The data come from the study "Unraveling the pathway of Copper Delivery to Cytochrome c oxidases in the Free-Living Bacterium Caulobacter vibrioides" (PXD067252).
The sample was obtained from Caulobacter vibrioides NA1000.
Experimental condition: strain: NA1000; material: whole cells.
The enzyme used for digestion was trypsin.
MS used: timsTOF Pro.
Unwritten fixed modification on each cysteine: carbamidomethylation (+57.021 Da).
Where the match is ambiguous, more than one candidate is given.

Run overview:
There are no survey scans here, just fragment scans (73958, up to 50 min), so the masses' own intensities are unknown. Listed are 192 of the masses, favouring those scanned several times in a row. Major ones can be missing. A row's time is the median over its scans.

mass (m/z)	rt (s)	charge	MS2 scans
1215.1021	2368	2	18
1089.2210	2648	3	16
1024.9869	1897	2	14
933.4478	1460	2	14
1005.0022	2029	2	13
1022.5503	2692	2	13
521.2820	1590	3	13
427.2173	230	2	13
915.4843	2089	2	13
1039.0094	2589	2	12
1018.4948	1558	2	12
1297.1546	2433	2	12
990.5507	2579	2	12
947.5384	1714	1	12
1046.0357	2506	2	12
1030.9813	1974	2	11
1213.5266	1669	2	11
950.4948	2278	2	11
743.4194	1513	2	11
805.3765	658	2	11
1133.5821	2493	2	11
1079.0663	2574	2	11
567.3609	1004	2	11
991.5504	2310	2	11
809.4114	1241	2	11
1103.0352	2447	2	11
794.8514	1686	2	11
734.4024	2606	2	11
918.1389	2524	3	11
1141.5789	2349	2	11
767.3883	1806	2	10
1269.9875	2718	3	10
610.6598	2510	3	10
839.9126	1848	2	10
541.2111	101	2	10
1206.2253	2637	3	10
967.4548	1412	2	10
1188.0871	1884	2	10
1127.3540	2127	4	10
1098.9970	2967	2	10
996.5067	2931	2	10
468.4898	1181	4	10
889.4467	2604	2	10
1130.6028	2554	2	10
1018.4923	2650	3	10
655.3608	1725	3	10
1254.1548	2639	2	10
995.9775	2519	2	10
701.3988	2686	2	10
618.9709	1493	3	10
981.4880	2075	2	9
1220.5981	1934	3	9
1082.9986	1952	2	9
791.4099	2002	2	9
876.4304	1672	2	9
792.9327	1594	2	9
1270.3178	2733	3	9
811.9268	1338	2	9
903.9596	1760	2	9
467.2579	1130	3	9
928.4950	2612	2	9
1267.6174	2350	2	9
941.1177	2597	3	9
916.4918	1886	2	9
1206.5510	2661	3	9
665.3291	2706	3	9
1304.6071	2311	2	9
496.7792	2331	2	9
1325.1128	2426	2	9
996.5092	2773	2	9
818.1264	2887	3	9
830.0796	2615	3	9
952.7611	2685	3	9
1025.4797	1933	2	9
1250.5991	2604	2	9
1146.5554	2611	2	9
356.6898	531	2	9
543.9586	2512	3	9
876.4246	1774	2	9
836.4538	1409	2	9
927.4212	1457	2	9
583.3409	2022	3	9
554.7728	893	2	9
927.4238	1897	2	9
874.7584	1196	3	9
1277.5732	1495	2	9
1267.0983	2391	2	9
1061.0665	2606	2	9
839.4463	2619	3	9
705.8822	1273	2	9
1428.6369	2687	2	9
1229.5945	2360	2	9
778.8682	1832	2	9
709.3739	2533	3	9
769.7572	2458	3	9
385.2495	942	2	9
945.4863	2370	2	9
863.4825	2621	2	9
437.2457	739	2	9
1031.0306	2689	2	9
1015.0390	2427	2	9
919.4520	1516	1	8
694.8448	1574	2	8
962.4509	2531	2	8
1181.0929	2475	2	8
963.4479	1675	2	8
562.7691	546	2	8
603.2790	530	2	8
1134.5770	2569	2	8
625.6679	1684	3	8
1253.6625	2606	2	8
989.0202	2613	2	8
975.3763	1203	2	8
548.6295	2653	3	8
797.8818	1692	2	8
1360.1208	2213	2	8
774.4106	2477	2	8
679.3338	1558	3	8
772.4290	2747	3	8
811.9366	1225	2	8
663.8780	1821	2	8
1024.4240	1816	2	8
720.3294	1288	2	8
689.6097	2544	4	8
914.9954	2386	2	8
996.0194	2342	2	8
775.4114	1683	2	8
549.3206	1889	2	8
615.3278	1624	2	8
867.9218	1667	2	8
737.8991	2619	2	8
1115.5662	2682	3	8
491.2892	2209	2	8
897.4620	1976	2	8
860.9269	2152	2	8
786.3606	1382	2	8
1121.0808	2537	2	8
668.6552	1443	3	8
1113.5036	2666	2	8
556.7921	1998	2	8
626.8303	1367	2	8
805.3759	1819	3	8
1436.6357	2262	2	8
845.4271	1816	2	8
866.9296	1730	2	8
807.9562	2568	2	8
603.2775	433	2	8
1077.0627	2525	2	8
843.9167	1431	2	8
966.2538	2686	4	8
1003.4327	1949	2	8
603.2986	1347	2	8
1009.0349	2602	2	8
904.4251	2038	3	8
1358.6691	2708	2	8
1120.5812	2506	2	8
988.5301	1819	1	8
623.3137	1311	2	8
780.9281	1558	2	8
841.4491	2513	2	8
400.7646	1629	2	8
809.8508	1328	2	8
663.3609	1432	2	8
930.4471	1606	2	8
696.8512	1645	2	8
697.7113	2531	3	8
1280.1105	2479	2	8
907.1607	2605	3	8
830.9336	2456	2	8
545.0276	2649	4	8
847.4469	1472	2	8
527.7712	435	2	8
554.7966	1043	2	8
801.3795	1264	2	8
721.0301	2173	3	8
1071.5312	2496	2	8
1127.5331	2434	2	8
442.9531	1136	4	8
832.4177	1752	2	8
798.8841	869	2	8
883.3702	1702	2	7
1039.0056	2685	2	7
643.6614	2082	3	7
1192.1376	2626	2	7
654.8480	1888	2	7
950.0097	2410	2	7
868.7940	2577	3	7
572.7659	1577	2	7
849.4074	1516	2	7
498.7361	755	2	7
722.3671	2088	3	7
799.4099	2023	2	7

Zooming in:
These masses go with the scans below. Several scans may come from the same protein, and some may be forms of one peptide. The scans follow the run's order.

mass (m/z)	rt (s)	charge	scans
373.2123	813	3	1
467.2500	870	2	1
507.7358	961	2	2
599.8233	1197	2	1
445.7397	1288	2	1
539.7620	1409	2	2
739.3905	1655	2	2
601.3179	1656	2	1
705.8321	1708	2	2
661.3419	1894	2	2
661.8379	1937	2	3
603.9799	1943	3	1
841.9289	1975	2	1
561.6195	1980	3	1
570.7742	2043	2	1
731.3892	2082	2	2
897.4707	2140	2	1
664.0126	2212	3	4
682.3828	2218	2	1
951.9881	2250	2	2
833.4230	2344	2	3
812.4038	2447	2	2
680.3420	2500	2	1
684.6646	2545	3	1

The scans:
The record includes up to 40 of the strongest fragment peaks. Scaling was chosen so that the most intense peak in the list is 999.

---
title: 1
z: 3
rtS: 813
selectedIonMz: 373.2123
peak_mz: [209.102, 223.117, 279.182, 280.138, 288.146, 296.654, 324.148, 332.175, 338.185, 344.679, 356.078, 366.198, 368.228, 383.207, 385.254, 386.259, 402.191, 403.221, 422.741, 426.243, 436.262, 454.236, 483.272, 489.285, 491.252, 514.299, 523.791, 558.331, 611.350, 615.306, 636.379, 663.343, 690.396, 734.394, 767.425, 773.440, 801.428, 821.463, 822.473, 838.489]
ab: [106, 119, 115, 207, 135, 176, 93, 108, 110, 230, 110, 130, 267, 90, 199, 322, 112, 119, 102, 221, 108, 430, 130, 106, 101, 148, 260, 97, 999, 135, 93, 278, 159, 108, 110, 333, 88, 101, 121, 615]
Top candidate: AAHARPEPLR
P(correct): 99%
Source protein: Amylosucrase SucB (CCNA_01193, A0A0H3C6Q6)
Fragment assignments: 280.138 [b3], 368.228 [y3-NH3], 385.254 [y3], 514.299 [y4], 523.791 [y9^2+], 611.350 [y5], 821.463 [y7-NH3], 838.489 [y7]

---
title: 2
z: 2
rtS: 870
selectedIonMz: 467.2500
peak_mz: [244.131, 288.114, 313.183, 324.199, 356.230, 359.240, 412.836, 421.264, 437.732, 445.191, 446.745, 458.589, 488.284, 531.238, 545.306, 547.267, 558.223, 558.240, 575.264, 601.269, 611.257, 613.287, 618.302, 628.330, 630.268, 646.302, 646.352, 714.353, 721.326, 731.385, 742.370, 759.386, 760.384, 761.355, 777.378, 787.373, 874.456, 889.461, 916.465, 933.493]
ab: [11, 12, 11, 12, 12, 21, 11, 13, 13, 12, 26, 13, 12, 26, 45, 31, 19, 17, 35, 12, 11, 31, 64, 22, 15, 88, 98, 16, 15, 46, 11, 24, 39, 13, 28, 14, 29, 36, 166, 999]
Top candidate: RMTGEALR
P(correct): 99%
Source protein: Acetyltransferase (CCNA_00407, A0A0H3C5T4)
Fragment assignments: 359.240 [y3], 488.284 [y4], 545.306 [y5], 547.267 [a5], 558.240 [b5-NH3], 575.264 [b5], 618.302 [a6], 646.302 [b6], 646.352 [y6], 731.385 [a7], 742.370 [b7-NH3], 759.386 [b7], 933.493 [parent]

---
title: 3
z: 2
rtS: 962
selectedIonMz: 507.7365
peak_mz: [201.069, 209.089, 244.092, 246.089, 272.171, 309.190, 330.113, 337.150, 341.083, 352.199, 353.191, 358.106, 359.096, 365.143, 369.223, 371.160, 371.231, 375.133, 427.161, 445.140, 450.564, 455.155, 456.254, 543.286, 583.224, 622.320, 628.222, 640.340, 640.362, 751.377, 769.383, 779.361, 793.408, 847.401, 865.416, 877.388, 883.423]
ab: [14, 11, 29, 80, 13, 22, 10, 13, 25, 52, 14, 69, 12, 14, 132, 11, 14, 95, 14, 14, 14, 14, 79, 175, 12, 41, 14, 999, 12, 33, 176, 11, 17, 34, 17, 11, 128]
Top candidate: MNEPSSPPR
P(correct): 99%
Source protein: DUF2842 domain-containing protein (CCNA_01435, A0A0H3C9C9)
Fragment assignments: 244.092 [internal-NE], 246.089 [b2], 272.171 [y2], 352.199 [y3-NH3], 358.106 [b3-NH3], 369.223 [y3], 375.133 [b3], 455.155 [b4-NH3], 456.254 [y4], 543.286 [y5], 640.340 [y6], 751.377 [y7-H2O], 769.383 [y7], 865.416 [y8-H2O], 883.423 [y8]

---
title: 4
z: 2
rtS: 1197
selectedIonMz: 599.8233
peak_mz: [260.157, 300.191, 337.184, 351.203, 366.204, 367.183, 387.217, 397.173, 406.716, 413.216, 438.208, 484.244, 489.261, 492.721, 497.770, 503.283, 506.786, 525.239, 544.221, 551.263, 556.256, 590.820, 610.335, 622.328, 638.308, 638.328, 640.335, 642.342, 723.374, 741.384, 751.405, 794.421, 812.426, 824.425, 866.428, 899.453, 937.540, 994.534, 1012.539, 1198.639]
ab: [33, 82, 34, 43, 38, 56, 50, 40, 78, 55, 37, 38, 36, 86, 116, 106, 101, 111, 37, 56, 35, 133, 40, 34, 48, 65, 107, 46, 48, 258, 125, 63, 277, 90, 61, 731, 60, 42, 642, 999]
Top candidate: SVISATHQIDK
P(correct): 99%
Source protein: TonB-dependent outer membrane receptor (CCNA_01149, A0A0H3C8R7)
Fragment assignments: 300.191 [b3], 387.217 [b4], 406.716 [y7^2+], 438.208 [internal-ATHQ], 497.770 [y9-H2O^2+], 503.283 [y4], 590.820 [parent-H2O^2+], 622.328 [y5-H2O], 640.335 [y5], 723.374 [y6-H2O], 741.384 [y6], 794.421 [y7-H2O], 812.426 [y7], 824.425 [b8], 899.453 [y8], 994.534 [y9-H2O], 1012.539 [y9], 1198.639 [parent]

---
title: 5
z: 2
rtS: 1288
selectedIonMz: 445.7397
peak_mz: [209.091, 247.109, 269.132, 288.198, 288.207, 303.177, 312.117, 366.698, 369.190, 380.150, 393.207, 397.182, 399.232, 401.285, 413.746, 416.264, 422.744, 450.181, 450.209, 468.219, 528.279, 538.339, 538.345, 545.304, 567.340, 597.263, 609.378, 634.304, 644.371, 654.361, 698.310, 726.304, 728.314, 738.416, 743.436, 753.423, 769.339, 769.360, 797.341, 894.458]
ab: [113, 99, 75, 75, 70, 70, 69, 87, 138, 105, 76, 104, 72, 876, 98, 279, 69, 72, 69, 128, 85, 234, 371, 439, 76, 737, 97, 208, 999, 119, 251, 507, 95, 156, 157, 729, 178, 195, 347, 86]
Top candidate: M[Oxidation]VVELQR
P(correct): 99%
Source protein: Multifunctional fatty acid oxidation complex subunit alpha FadJ (CCNA_00074, A0A0H3C4F3)
Fragment assignments: 247.109 [b2], 303.177 [y2], 399.232 [y3-NH3], 416.264 [y3], 528.279 [y4-NH3], 545.304 [y4], 644.371 [y5], 743.436 [y6]

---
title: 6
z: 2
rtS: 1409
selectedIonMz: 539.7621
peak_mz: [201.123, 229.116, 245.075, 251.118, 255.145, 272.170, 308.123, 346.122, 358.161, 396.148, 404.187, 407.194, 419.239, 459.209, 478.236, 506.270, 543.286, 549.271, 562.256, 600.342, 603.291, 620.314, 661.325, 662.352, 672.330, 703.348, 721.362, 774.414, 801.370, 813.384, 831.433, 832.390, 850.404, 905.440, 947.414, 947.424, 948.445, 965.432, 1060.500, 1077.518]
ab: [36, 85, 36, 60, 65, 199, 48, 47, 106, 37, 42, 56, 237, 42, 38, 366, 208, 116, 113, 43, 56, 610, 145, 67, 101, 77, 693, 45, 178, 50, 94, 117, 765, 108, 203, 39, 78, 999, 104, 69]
Top candidate: IDETNSFPR
P(correct): 99%
Source protein: Isovaleryl-CoA dehydrogenase, mitochondrial (CCNA_02254, A0A0H3C9D3)
Fragment assignments: 201.123 [a2], 229.116 [b2], 245.075 [internal-DE], 255.145 [y2-NH3], 272.170 [y2], 346.122 [internal-DET], 358.161 [b3], 419.239 [y3], 459.209 [b4], 506.270 [y4], 603.291 [y5-NH3], 620.314 [y5], 703.348 [y6-H2O], 721.362 [y6], 832.390 [y7-H2O], 850.404 [y7], 947.424 [y8-H2O], 965.432 [y8]
Probably co-isolated: SSGDAIAAMEK/2 at m/z 540.26, with 407.194 [y3], 478.236 [y4], 549.271 [y5], 662.352 [y6], 905.440 [y9]

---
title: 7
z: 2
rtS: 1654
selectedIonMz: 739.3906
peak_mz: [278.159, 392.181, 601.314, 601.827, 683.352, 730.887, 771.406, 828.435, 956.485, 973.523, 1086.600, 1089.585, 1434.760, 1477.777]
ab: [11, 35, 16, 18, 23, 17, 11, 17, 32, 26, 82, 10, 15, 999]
Top candidate: LYDIGAGTNEIRR
P(correct): 90%
Source protein: Isovaleryl-CoA dehydrogenase, mitochondrial (CCNA_02254, A0A0H3C9D3)
Fragment assignments: 392.181 [b3], 601.314 [y11^2+], 730.887 [parent-NH3^2+], 771.406 [y6-NH3], 828.435 [y7-NH3], 956.485 [y9-NH3], 973.523 [y9], 1086.600 [y10], 1477.777 [parent]

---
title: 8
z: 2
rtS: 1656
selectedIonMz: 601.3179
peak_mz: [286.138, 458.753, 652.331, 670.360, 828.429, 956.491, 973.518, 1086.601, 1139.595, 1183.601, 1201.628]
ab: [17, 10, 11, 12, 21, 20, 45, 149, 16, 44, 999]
Top candidate: DIGAGTNEIRR
P(correct): 90%
Source protein: Isovaleryl-CoA dehydrogenase, mitochondrial (CCNA_02254, A0A0H3C9D3)
Fragment assignments: 286.138 [b3], 458.753 [y8^2+], 670.360 [y5-NH3], 828.429 [y7-NH3], 956.491 [y9-NH3], 973.518 [y9], 1086.601 [y10], 1201.628 [parent]

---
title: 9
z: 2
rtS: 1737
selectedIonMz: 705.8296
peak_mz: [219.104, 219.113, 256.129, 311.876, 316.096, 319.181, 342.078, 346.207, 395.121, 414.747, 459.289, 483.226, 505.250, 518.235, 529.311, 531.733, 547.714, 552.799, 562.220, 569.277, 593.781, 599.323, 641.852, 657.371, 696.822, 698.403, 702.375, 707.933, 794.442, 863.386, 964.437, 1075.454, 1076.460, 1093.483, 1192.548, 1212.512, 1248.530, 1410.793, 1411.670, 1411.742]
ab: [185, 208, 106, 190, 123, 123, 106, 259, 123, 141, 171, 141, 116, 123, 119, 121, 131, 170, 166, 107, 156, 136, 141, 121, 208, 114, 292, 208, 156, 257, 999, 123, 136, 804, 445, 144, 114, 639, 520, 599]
Top candidate: AFVETCDQ[Deamidated]LAQK
P(correct): 95%
Source protein: Multifunctional fatty acid oxidation complex subunit alpha FadJ (CCNA_00074, A0A0H3C4F3)
Fragment assignments: 219.113 [b2], 346.207 [y3], 459.289 [y4], 696.822 [parent-H2O^2+], 863.386 [y7], 964.437 [y8], 1075.454 [y9-H2O], 1076.460 [y9-NH3], 1093.483 [y9], 1192.548 [y10]

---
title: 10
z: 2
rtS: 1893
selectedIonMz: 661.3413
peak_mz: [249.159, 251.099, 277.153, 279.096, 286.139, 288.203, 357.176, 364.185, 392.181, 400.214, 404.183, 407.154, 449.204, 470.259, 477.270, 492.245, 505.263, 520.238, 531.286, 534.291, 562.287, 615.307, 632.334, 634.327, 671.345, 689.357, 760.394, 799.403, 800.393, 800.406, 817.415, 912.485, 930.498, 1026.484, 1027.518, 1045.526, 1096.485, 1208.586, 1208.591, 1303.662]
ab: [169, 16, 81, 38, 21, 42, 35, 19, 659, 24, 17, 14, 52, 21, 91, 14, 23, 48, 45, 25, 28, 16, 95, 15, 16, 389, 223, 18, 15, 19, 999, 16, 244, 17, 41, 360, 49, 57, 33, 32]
Compared with scan 7, this peptide measures about 156.10 Da lighter. Shared peaks include that scan's b3. Moved by the same mass: that scan's y9 to 817.415 (y8 here), y10 to 930.498 (y9 here).
Top candidate: LYDIGAGTNEIR
P(correct): 99%
Source protein: Isovaleryl-CoA dehydrogenase, mitochondrial (CCNA_02254, A0A0H3C9D3)
Fragment assignments: 249.159 [a2], 277.153 [b2], 279.096 [internal-YD], 286.139 [internal-DIG], 288.203 [y2], 357.176 [internal-NEI], 364.185 [a3], 392.181 [b3], 400.214 [y3-NH3], 449.204 [internal-YDIG], 477.270 [a4], 505.263 [b4], 531.286 [y4], 534.291 [a5], 562.287 [b5], 615.307 [b6-H2O], 632.334 [y5], 671.345 [y6-H2O], 689.357 [y6], 760.394 [y7], 799.403 [y8-H2O], 800.393 [y8-NH3], 817.415 [y8], 912.485 [y9-H2O], 930.498 [y9], 1027.518 [y10-H2O], 1045.526 [y10], 1208.591 [y11]

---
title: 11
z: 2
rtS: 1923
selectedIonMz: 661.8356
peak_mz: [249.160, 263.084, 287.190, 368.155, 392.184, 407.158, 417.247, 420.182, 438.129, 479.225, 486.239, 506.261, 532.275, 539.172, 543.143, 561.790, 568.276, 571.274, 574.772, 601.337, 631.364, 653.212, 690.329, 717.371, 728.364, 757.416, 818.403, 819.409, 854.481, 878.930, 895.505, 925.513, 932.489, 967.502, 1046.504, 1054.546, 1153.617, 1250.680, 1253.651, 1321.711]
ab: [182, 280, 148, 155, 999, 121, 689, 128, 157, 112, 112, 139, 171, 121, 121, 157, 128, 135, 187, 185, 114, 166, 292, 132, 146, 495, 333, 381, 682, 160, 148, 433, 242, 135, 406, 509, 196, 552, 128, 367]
Relative to scan 10, the neutral mass is about 0.99 Da heavier. Shared peaks include that scan's b3. Moved by the same mass: scan 10's y4 to 532.275, y8 to 818.403, y10 to 1046.504.
Top candidate: LYDIGAGTN[Deamidated]EIR
P(correct): 99%
Source protein: Isovaleryl-CoA dehydrogenase, mitochondrial (CCNA_02254, A0A0H3C9D3)
Fragment assignments: 249.160 [a2], 392.184 [b3], 417.247 [y3], 532.275 [y4], 818.403 [y8], 1046.504 [y10]

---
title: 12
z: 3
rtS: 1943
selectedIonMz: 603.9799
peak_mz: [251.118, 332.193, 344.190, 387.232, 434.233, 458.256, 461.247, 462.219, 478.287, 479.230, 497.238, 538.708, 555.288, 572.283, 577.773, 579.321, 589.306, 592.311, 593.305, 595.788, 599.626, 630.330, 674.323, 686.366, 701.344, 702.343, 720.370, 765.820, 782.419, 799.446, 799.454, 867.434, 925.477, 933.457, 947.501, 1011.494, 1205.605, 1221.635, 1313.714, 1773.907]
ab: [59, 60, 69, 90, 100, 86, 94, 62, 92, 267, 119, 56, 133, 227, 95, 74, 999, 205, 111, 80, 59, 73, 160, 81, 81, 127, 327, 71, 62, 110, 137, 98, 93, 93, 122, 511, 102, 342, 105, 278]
Top candidate: KQFGQPIGSFQLM[Oxidation]QGK
P(correct): 99%
Source protein: Isovaleryl-CoA dehydrogenase, mitochondrial (CCNA_02254, A0A0H3C9D3)
Fragment assignments: 332.193 [y3], 461.247 [b4], 479.230 [y4], 497.238 [y9-H2O^2+], 572.283 [b5-NH3], 589.306 [b5], 592.311 [y5], 686.366 [b6], 720.370 [y6], 782.419 [b7-NH3], 799.446 [b7], 867.434 [y7], 925.477 [b9-H2O], 1011.494 [y9], 1221.635 [y11], 1313.714 [b12-H2O]

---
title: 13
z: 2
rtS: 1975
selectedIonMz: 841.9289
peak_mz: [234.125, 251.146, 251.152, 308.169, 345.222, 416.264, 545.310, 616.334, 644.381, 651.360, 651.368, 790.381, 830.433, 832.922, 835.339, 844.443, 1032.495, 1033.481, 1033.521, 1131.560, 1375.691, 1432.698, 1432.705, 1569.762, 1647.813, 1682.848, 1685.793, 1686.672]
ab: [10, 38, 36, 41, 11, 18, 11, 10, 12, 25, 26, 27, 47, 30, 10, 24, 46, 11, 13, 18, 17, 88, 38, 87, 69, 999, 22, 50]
Top candidate: LHGPFVSDGEVEAVAR
P(correct): 99%
Source protein: DNA translocase FtsK (ftsK, Q9A262)
Fragment assignments: 251.152 [b2], 308.169 [b3], 345.222 [y3], 416.264 [y4], 545.310 [y5], 644.381 [y6], 651.360 [b6], 830.433 [y8], 832.922 [parent-H2O^2+], 1032.495 [y10], 1131.560 [y11], 1375.691 [y13], 1432.705 [y14], 1569.762 [y15], 1682.848 [parent]

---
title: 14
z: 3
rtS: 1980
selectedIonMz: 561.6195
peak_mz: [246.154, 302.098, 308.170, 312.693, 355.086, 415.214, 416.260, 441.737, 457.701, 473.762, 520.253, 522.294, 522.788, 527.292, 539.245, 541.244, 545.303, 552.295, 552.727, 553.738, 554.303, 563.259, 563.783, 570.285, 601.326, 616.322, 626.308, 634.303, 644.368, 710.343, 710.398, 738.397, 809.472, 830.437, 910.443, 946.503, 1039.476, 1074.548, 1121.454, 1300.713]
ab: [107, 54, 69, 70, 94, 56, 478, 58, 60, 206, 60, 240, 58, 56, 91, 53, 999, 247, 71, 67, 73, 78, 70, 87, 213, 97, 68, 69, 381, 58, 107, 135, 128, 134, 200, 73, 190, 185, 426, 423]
Same neutral mass as scan 13, at another charge and at about the same time. Shared peaks include scan 13's b3, y4, y5, y6 and y8.
Top candidate: LHGPFVSDGEVEAVAR
P(correct): 99%
Source protein: DNA translocase FtsK (ftsK, Q9A262)
Fragment assignments: 246.154 [y2], 302.098 [internal-DGE], 308.170 [b3], 416.260 [y4], 520.253 [b10^2+], 527.292 [y5-H2O], 545.303 [y5], 552.295 [b5], 634.303 [b12^2+], 644.368 [y6], 710.343 [b14-H2O^2+], 710.398 [a7], 738.397 [b7], 830.437 [y8], 910.443 [b9], 1039.476 [b10]

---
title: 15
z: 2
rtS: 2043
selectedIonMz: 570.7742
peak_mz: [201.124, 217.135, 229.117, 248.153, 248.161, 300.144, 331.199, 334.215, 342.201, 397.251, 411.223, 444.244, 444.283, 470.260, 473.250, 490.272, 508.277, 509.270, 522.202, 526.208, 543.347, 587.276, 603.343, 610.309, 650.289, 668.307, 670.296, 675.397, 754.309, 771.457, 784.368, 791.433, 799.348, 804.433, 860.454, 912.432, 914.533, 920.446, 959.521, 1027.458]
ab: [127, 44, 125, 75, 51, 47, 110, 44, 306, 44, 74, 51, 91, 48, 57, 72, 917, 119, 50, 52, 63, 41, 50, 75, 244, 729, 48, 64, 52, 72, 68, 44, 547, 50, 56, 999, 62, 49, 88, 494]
Top candidate: DLLSSADYEK
P(correct): 60%
Source protein: DNA translocase FtsK (ftsK, Q9A262), if the peptide is right
Fragment assignments: 201.124 [a2], 229.117 [b2], 342.201 [b3], 411.223 [b4-H2O], 799.348 [y7], 912.432 [y8]

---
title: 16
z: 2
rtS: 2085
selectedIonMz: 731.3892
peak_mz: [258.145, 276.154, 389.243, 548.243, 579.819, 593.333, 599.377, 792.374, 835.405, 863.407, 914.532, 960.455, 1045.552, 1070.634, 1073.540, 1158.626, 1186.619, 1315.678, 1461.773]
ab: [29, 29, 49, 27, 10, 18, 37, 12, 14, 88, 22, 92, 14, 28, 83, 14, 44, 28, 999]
Top candidate: FEDRPFAPIIEK
P(correct): 99%
Source protein: Multifunctional fatty acid oxidation complex subunit alpha FadJ (CCNA_00074, A0A0H3C4F3)
Fragment assignments: 258.145 [y2-H2O], 276.154 [y2], 389.243 [y3], 548.243 [b4], 593.333 [y10^2+], 599.377 [y5], 792.374 [b6], 835.405 [a7], 863.407 [b7], 914.532 [y8], 960.455 [b8], 1045.552 [a9], 1070.634 [y9], 1073.540 [b9], 1158.626 [a10], 1186.619 [b10], 1315.678 [b11], 1461.773 [parent]

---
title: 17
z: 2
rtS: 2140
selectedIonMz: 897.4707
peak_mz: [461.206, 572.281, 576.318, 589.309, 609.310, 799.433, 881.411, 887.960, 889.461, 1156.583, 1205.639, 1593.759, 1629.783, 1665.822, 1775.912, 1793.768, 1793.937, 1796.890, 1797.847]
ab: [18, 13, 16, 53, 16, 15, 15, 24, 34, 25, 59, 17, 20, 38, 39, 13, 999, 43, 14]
Relative to scan 12, the neutral mass is about 15.99 Da lighter. Shared peaks include that scan's b5 and b7. Moved by the same mass: scan 12's y5 to 576.318, y11 to 1205.639.
Top candidate: KQFGQPIGSFQLMQGK
P(correct): 90%
Source protein: Isovaleryl-CoA dehydrogenase, mitochondrial (CCNA_02254, A0A0H3C9D3)
Fragment assignments: 572.281 [b5-NH3], 576.318 [y5], 589.309 [b5], 799.433 [b7], 1205.639 [y11], 1665.822 [y15], 1793.937 [parent]

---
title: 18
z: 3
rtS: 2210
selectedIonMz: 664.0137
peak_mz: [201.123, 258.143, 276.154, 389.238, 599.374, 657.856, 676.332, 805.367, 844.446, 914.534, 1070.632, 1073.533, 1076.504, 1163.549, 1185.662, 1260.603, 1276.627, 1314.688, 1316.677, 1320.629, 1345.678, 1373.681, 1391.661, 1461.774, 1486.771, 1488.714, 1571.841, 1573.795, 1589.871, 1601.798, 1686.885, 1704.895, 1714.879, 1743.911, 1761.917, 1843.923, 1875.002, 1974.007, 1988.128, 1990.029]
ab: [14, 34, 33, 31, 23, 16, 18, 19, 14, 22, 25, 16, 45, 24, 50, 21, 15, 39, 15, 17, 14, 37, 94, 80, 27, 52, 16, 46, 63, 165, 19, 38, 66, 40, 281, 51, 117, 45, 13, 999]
Against scan 16, this peptide measures about 528.26 Da heavier. Shared peaks include scan 16's y2, y3, y5, y8 and y9. Shifted by that mass: that scan's b4 to 1076.504 (b9 here), b6 to 1320.629 (b11 here), b7 to 1391.661 (b12 here), b8 to 1488.714 (b13 here), b9 to 1601.798 (b14 here).
Top candidate: DLGDKFEDRPFAPIIEK
P(correct): 99%
Source protein: Multifunctional fatty acid oxidation complex subunit alpha FadJ (CCNA_00074, A0A0H3C4F3)
Fragment assignments: 201.123 [a2], 258.143 [a3], 276.154 [y2], 389.238 [y3], 599.374 [y5], 657.856 [y11^2+], 676.332 [b6], 805.367 [b7], 844.446 [y14-NH3^2+], 914.534 [y8], 1070.632 [y9], 1076.504 [b9], 1185.662 [y10], 1320.629 [b11], 1391.661 [b12], 1461.774 [y12], 1488.714 [b13], 1573.795 [a14], 1589.871 [y13], 1601.798 [b14], 1686.885 [y14-H2O], 1704.895 [y14], 1714.879 [b15], 1743.911 [y15-H2O], 1761.917 [y15], 1843.923 [b16], 1875.002 [y16], 1990.029 [parent]

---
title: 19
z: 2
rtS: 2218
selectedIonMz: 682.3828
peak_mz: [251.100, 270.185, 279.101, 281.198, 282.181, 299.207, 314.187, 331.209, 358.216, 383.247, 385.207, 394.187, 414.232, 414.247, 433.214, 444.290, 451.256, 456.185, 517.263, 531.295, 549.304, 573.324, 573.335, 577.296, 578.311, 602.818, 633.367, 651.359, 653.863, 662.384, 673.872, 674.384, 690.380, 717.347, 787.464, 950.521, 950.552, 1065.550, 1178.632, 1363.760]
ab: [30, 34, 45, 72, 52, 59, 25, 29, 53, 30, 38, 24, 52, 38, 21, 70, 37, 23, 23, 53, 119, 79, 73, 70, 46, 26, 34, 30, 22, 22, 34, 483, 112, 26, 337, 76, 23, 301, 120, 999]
Top candidate: GKLDYLTELGVR
P(correct): 99%
Source protein: Amylosucrase SucB (CCNA_01193, A0A0H3C6Q6)
Fragment assignments: 281.198 [b3-H2O], 282.181 [b3-NH3], 299.207 [b3], 314.187 [y3-NH3], 331.209 [y3], 414.232 [b4], 444.290 [y4], 549.304 [a5], 573.335 [y5], 577.296 [b5], 653.863 [y11^2+], 662.384 [a6], 673.872 [parent-NH3^2+], 674.384 [y6], 690.380 [b6], 787.464 [y7], 950.521 [y8], 1065.550 [y9], 1178.632 [y10], 1363.760 [parent]

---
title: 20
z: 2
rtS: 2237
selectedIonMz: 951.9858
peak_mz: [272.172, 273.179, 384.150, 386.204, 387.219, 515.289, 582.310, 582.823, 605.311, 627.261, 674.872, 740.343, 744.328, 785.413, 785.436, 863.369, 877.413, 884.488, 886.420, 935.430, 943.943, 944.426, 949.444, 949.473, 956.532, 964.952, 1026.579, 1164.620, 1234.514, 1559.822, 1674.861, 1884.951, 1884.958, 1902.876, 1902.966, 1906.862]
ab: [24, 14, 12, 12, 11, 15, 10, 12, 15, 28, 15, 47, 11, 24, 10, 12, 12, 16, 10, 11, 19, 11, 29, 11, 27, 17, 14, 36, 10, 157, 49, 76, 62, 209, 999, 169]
Top candidate: EVDPDAIHAAVSNALQPR
P(correct): 90%
Source protein: DNA translocase FtsK (ftsK, Q9A262)
Fragment assignments: 272.172 [y2], 582.310 [y11^2+], 627.261 [b6], 740.343 [b7], 785.436 [y7], 877.413 [b8], 884.488 [y8], 1026.579 [y10], 1559.822 [y15], 1674.861 [y16], 1902.966 [parent]

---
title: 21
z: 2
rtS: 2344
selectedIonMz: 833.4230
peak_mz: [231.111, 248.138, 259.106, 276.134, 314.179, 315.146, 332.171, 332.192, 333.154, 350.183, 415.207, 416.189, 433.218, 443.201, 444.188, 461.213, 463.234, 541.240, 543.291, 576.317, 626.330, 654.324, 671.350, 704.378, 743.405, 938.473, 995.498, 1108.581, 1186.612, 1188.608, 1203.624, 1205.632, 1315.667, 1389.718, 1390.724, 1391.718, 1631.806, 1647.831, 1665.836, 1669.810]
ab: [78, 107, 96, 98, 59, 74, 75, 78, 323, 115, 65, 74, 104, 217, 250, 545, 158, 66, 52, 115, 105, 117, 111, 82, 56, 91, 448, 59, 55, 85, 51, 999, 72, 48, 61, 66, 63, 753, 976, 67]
Compared with scan 17, this peptide measures about 128.10 Da lighter. The peaks in common include that scan's y5 and y11. Shifted by that mass: scan 17's b5 to 461.213 (b4 here), b7 to 671.350 (b6 here).
Top candidate: QFGQPIGSFQLMQGK
P(correct): 99%
Source protein: Isovaleryl-CoA dehydrogenase, mitochondrial (CCNA_02254, A0A0H3C9D3)
Fragment assignments: 248.138 [a2], 259.106 [b2-NH3], 276.134 [b2], 315.146 [b3-H2O], 332.192 [y3], 333.154 [b3], 433.218 [a4], 443.201 [b4-H2O], 444.188 [b4-NH3], 461.213 [b4], 463.234 [y4], 541.240 [b5-NH3], 576.317 [y5], 654.324 [b6-NH3], 671.350 [b6], 704.378 [y6], 938.473 [y8], 995.498 [y9], 1108.581 [y10], 1188.608 [y11-NH3], 1203.624 [b11], 1205.632 [y11], 1315.667 [y12-H2O], 1390.724 [y13], 1391.718 [y13 M+1], 1665.836 [parent]

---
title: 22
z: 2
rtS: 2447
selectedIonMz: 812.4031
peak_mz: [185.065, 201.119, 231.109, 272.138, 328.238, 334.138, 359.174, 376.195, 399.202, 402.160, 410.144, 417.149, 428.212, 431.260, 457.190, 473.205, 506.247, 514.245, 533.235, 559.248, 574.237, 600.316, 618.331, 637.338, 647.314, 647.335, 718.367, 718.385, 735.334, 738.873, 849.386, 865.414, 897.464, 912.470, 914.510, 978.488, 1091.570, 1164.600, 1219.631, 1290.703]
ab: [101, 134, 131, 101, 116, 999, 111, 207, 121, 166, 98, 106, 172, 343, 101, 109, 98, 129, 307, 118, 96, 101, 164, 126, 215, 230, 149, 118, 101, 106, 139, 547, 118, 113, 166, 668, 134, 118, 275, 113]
Top candidate: FDAAGAILM[Oxidation]ASENAVK
P(correct): 99%
Source protein: Isovaleryl-CoA dehydrogenase, mitochondrial (CCNA_02254, A0A0H3C9D3)
Fragment assignments: 334.138 [b3], 402.160 [internal-ASEN], 431.260 [y4], 533.235 [b6], 647.335 [y6], 718.367 [y7], 738.873 [y15^2+], 865.414 [y8], 978.488 [y9], 1091.570 [y10], 1219.631 [y12]

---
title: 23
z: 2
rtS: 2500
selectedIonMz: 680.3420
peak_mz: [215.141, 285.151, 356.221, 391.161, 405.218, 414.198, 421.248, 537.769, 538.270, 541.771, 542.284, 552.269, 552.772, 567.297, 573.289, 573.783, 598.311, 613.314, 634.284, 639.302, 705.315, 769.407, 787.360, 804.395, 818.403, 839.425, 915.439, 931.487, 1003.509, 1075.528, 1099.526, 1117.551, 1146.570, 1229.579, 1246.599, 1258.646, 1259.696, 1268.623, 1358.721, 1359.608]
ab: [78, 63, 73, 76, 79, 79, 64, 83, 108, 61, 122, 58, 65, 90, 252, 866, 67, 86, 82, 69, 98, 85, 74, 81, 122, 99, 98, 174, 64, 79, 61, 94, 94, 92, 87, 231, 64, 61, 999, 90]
Top candidate: IELMM[Oxidation]LAGFYR
P(correct): 50%
Lower-ranked matches: IELM[Oxidation]MLAGFYR (confidence 40%)
Positional isomers that this scan does not fully resolve.
Source protein: Carboxymuconolactone decarboxylase (CCNA_02229, A0A0H3C9B1)
Fragment assignments, taking the likeliest candidate: 215.141 [a2], 356.221 [b3], 613.314 [y5], 634.284 [b5], 818.403 [b7], 1117.551 [y9], 1229.579 [y10-NH3], 1246.599 [y10]

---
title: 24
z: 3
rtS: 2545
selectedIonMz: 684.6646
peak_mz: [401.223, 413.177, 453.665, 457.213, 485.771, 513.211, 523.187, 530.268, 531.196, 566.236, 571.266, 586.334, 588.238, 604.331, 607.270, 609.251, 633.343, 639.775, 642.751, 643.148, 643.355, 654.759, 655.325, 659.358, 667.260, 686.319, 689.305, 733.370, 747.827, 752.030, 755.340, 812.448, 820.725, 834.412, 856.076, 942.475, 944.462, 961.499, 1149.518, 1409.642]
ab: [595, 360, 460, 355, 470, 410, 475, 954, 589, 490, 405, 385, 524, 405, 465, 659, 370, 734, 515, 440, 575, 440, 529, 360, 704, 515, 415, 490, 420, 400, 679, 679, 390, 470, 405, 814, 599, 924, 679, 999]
Top candidate: MGLVEIIM[Oxidation]GEETSDEALAK
P(correct): 90%
Source protein: Multifunctional fatty acid oxidation complex subunit alpha FadJ (CCNA_00074, A0A0H3C4F3)
Fragment assignments: 401.223 [b4], 530.268 [b5], 639.775 [y12-H2O^2+], 643.355 [b6], 733.370 [y7], 834.412 [y8], 942.475 [b9-H2O], 1149.518 [y11], 1409.642 [y13]

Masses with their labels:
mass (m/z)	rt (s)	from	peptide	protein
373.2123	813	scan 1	AAHARPEPLR	Amylosucrase SucB (A0A0H3C6Q6)
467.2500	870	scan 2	RMTGEALR	Acetyltransferase (A0A0H3C5T4)
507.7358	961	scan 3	MNEPSSPPR	DUF2842 domain-containing protein (A0A0H3C9C9)
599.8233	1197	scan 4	SVISATHQIDK	TonB-dependent outer membrane receptor (A0A0H3C8R7)
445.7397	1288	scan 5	M[Oxidation]VVELQR	Multifunctional fatty acid oxidation complex subunit alpha FadJ (A0A0H3C4F3)
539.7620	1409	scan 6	IDETNSFPR	Isovaleryl-CoA dehydrogenase, mitochondrial (A0A0H3C9D3)
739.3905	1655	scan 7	LYDIGAGTNEIRR	Isovaleryl-CoA dehydrogenase, mitochondrial (A0A0H3C9D3)
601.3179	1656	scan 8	DIGAGTNEIRR	Isovaleryl-CoA dehydrogenase, mitochondrial (A0A0H3C9D3)
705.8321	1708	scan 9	AFVETCDQ[Deamidated]LAQK	Multifunctional fatty acid oxidation complex subunit alpha FadJ (A0A0H3C4F3)
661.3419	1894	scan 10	LYDIGAGTNEIR	Isovaleryl-CoA dehydrogenase, mitochondrial (A0A0H3C9D3)
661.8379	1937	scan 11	LYDIGAGTN[Deamidated]EIR	Isovaleryl-CoA dehydrogenase, mitochondrial (A0A0H3C9D3)
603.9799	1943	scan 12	KQFGQPIGSFQLM[Oxidation]QGK	Isovaleryl-CoA dehydrogenase, mitochondrial (A0A0H3C9D3)
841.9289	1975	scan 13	LHGPFVSDGEVEAVAR	ftsK
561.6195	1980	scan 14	LHGPFVSDGEVEAVAR	ftsK
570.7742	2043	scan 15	DLLSSADYEK (uncertain)	ftsK, if the peptide is right
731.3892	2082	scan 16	FEDRPFAPIIEK	Multifunctional fatty acid oxidation complex subunit alpha FadJ (A0A0H3C4F3)
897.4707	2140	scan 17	KQFGQPIGSFQLMQGK	Isovaleryl-CoA dehydrogenase, mitochondrial (A0A0H3C9D3)
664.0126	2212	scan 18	DLGDKFEDRPFAPIIEK	Multifunctional fatty acid oxidation complex subunit alpha FadJ (A0A0H3C4F3)
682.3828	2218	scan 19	GKLDYLTELGVR	Amylosucrase SucB (A0A0H3C6Q6)
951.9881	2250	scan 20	EVDPDAIHAAVSNALQPR	ftsK
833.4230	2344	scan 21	QFGQPIGSFQLMQGK	Isovaleryl-CoA dehydrogenase, mitochondrial (A0A0H3C9D3)
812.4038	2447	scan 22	FDAAGAILM[Oxidation]ASENAVK	Isovaleryl-CoA dehydrogenase, mitochondrial (A0A0H3C9D3)
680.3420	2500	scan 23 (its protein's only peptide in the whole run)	IELMM[Oxidation]LAGFYR (site uncertain)	Carboxymuconolactone decarboxylase (A0A0H3C9B1) (rests on one peptide)
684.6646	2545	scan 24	MGLVEIIM[Oxidation]GEETSDEALAK	Multifunctional fatty acid oxidation complex subunit alpha FadJ (A0A0H3C4F3)

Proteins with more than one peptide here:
- Scans 1 and 19: 2 peptides of Amylosucrase SucB (CCNA_01193, A0A0H3C6Q6). These scans cover residues 54-63 and 100-111 of its 609 residues.
- Scans 5, 9, 16, 18 and 24: 5 peptides of Multifunctional fatty acid oxidation complex subunit alpha FadJ (CCNA_00074, A0A0H3C4F3). These scans cover residues 468-486, 568-591 and 689-700 of its 733 residues.
- Scans 6, 7, 8, 10, 11, 12, 17, 21 and 22: 7 peptides of Isovaleryl-CoA dehydrogenase, mitochondrial (CCNA_02254, A0A0H3C9D3). These scans cover residues 39-47, 275-290, 320-335 and 364-376 of its 386 residues.
- Scans 13, 14 and 20: 2 peptides of DNA translocase FtsK (ftsK, Q9A262). These scans cover residues 194-211 and 703-718 of its 819 residues. Scan 15 may belong here too.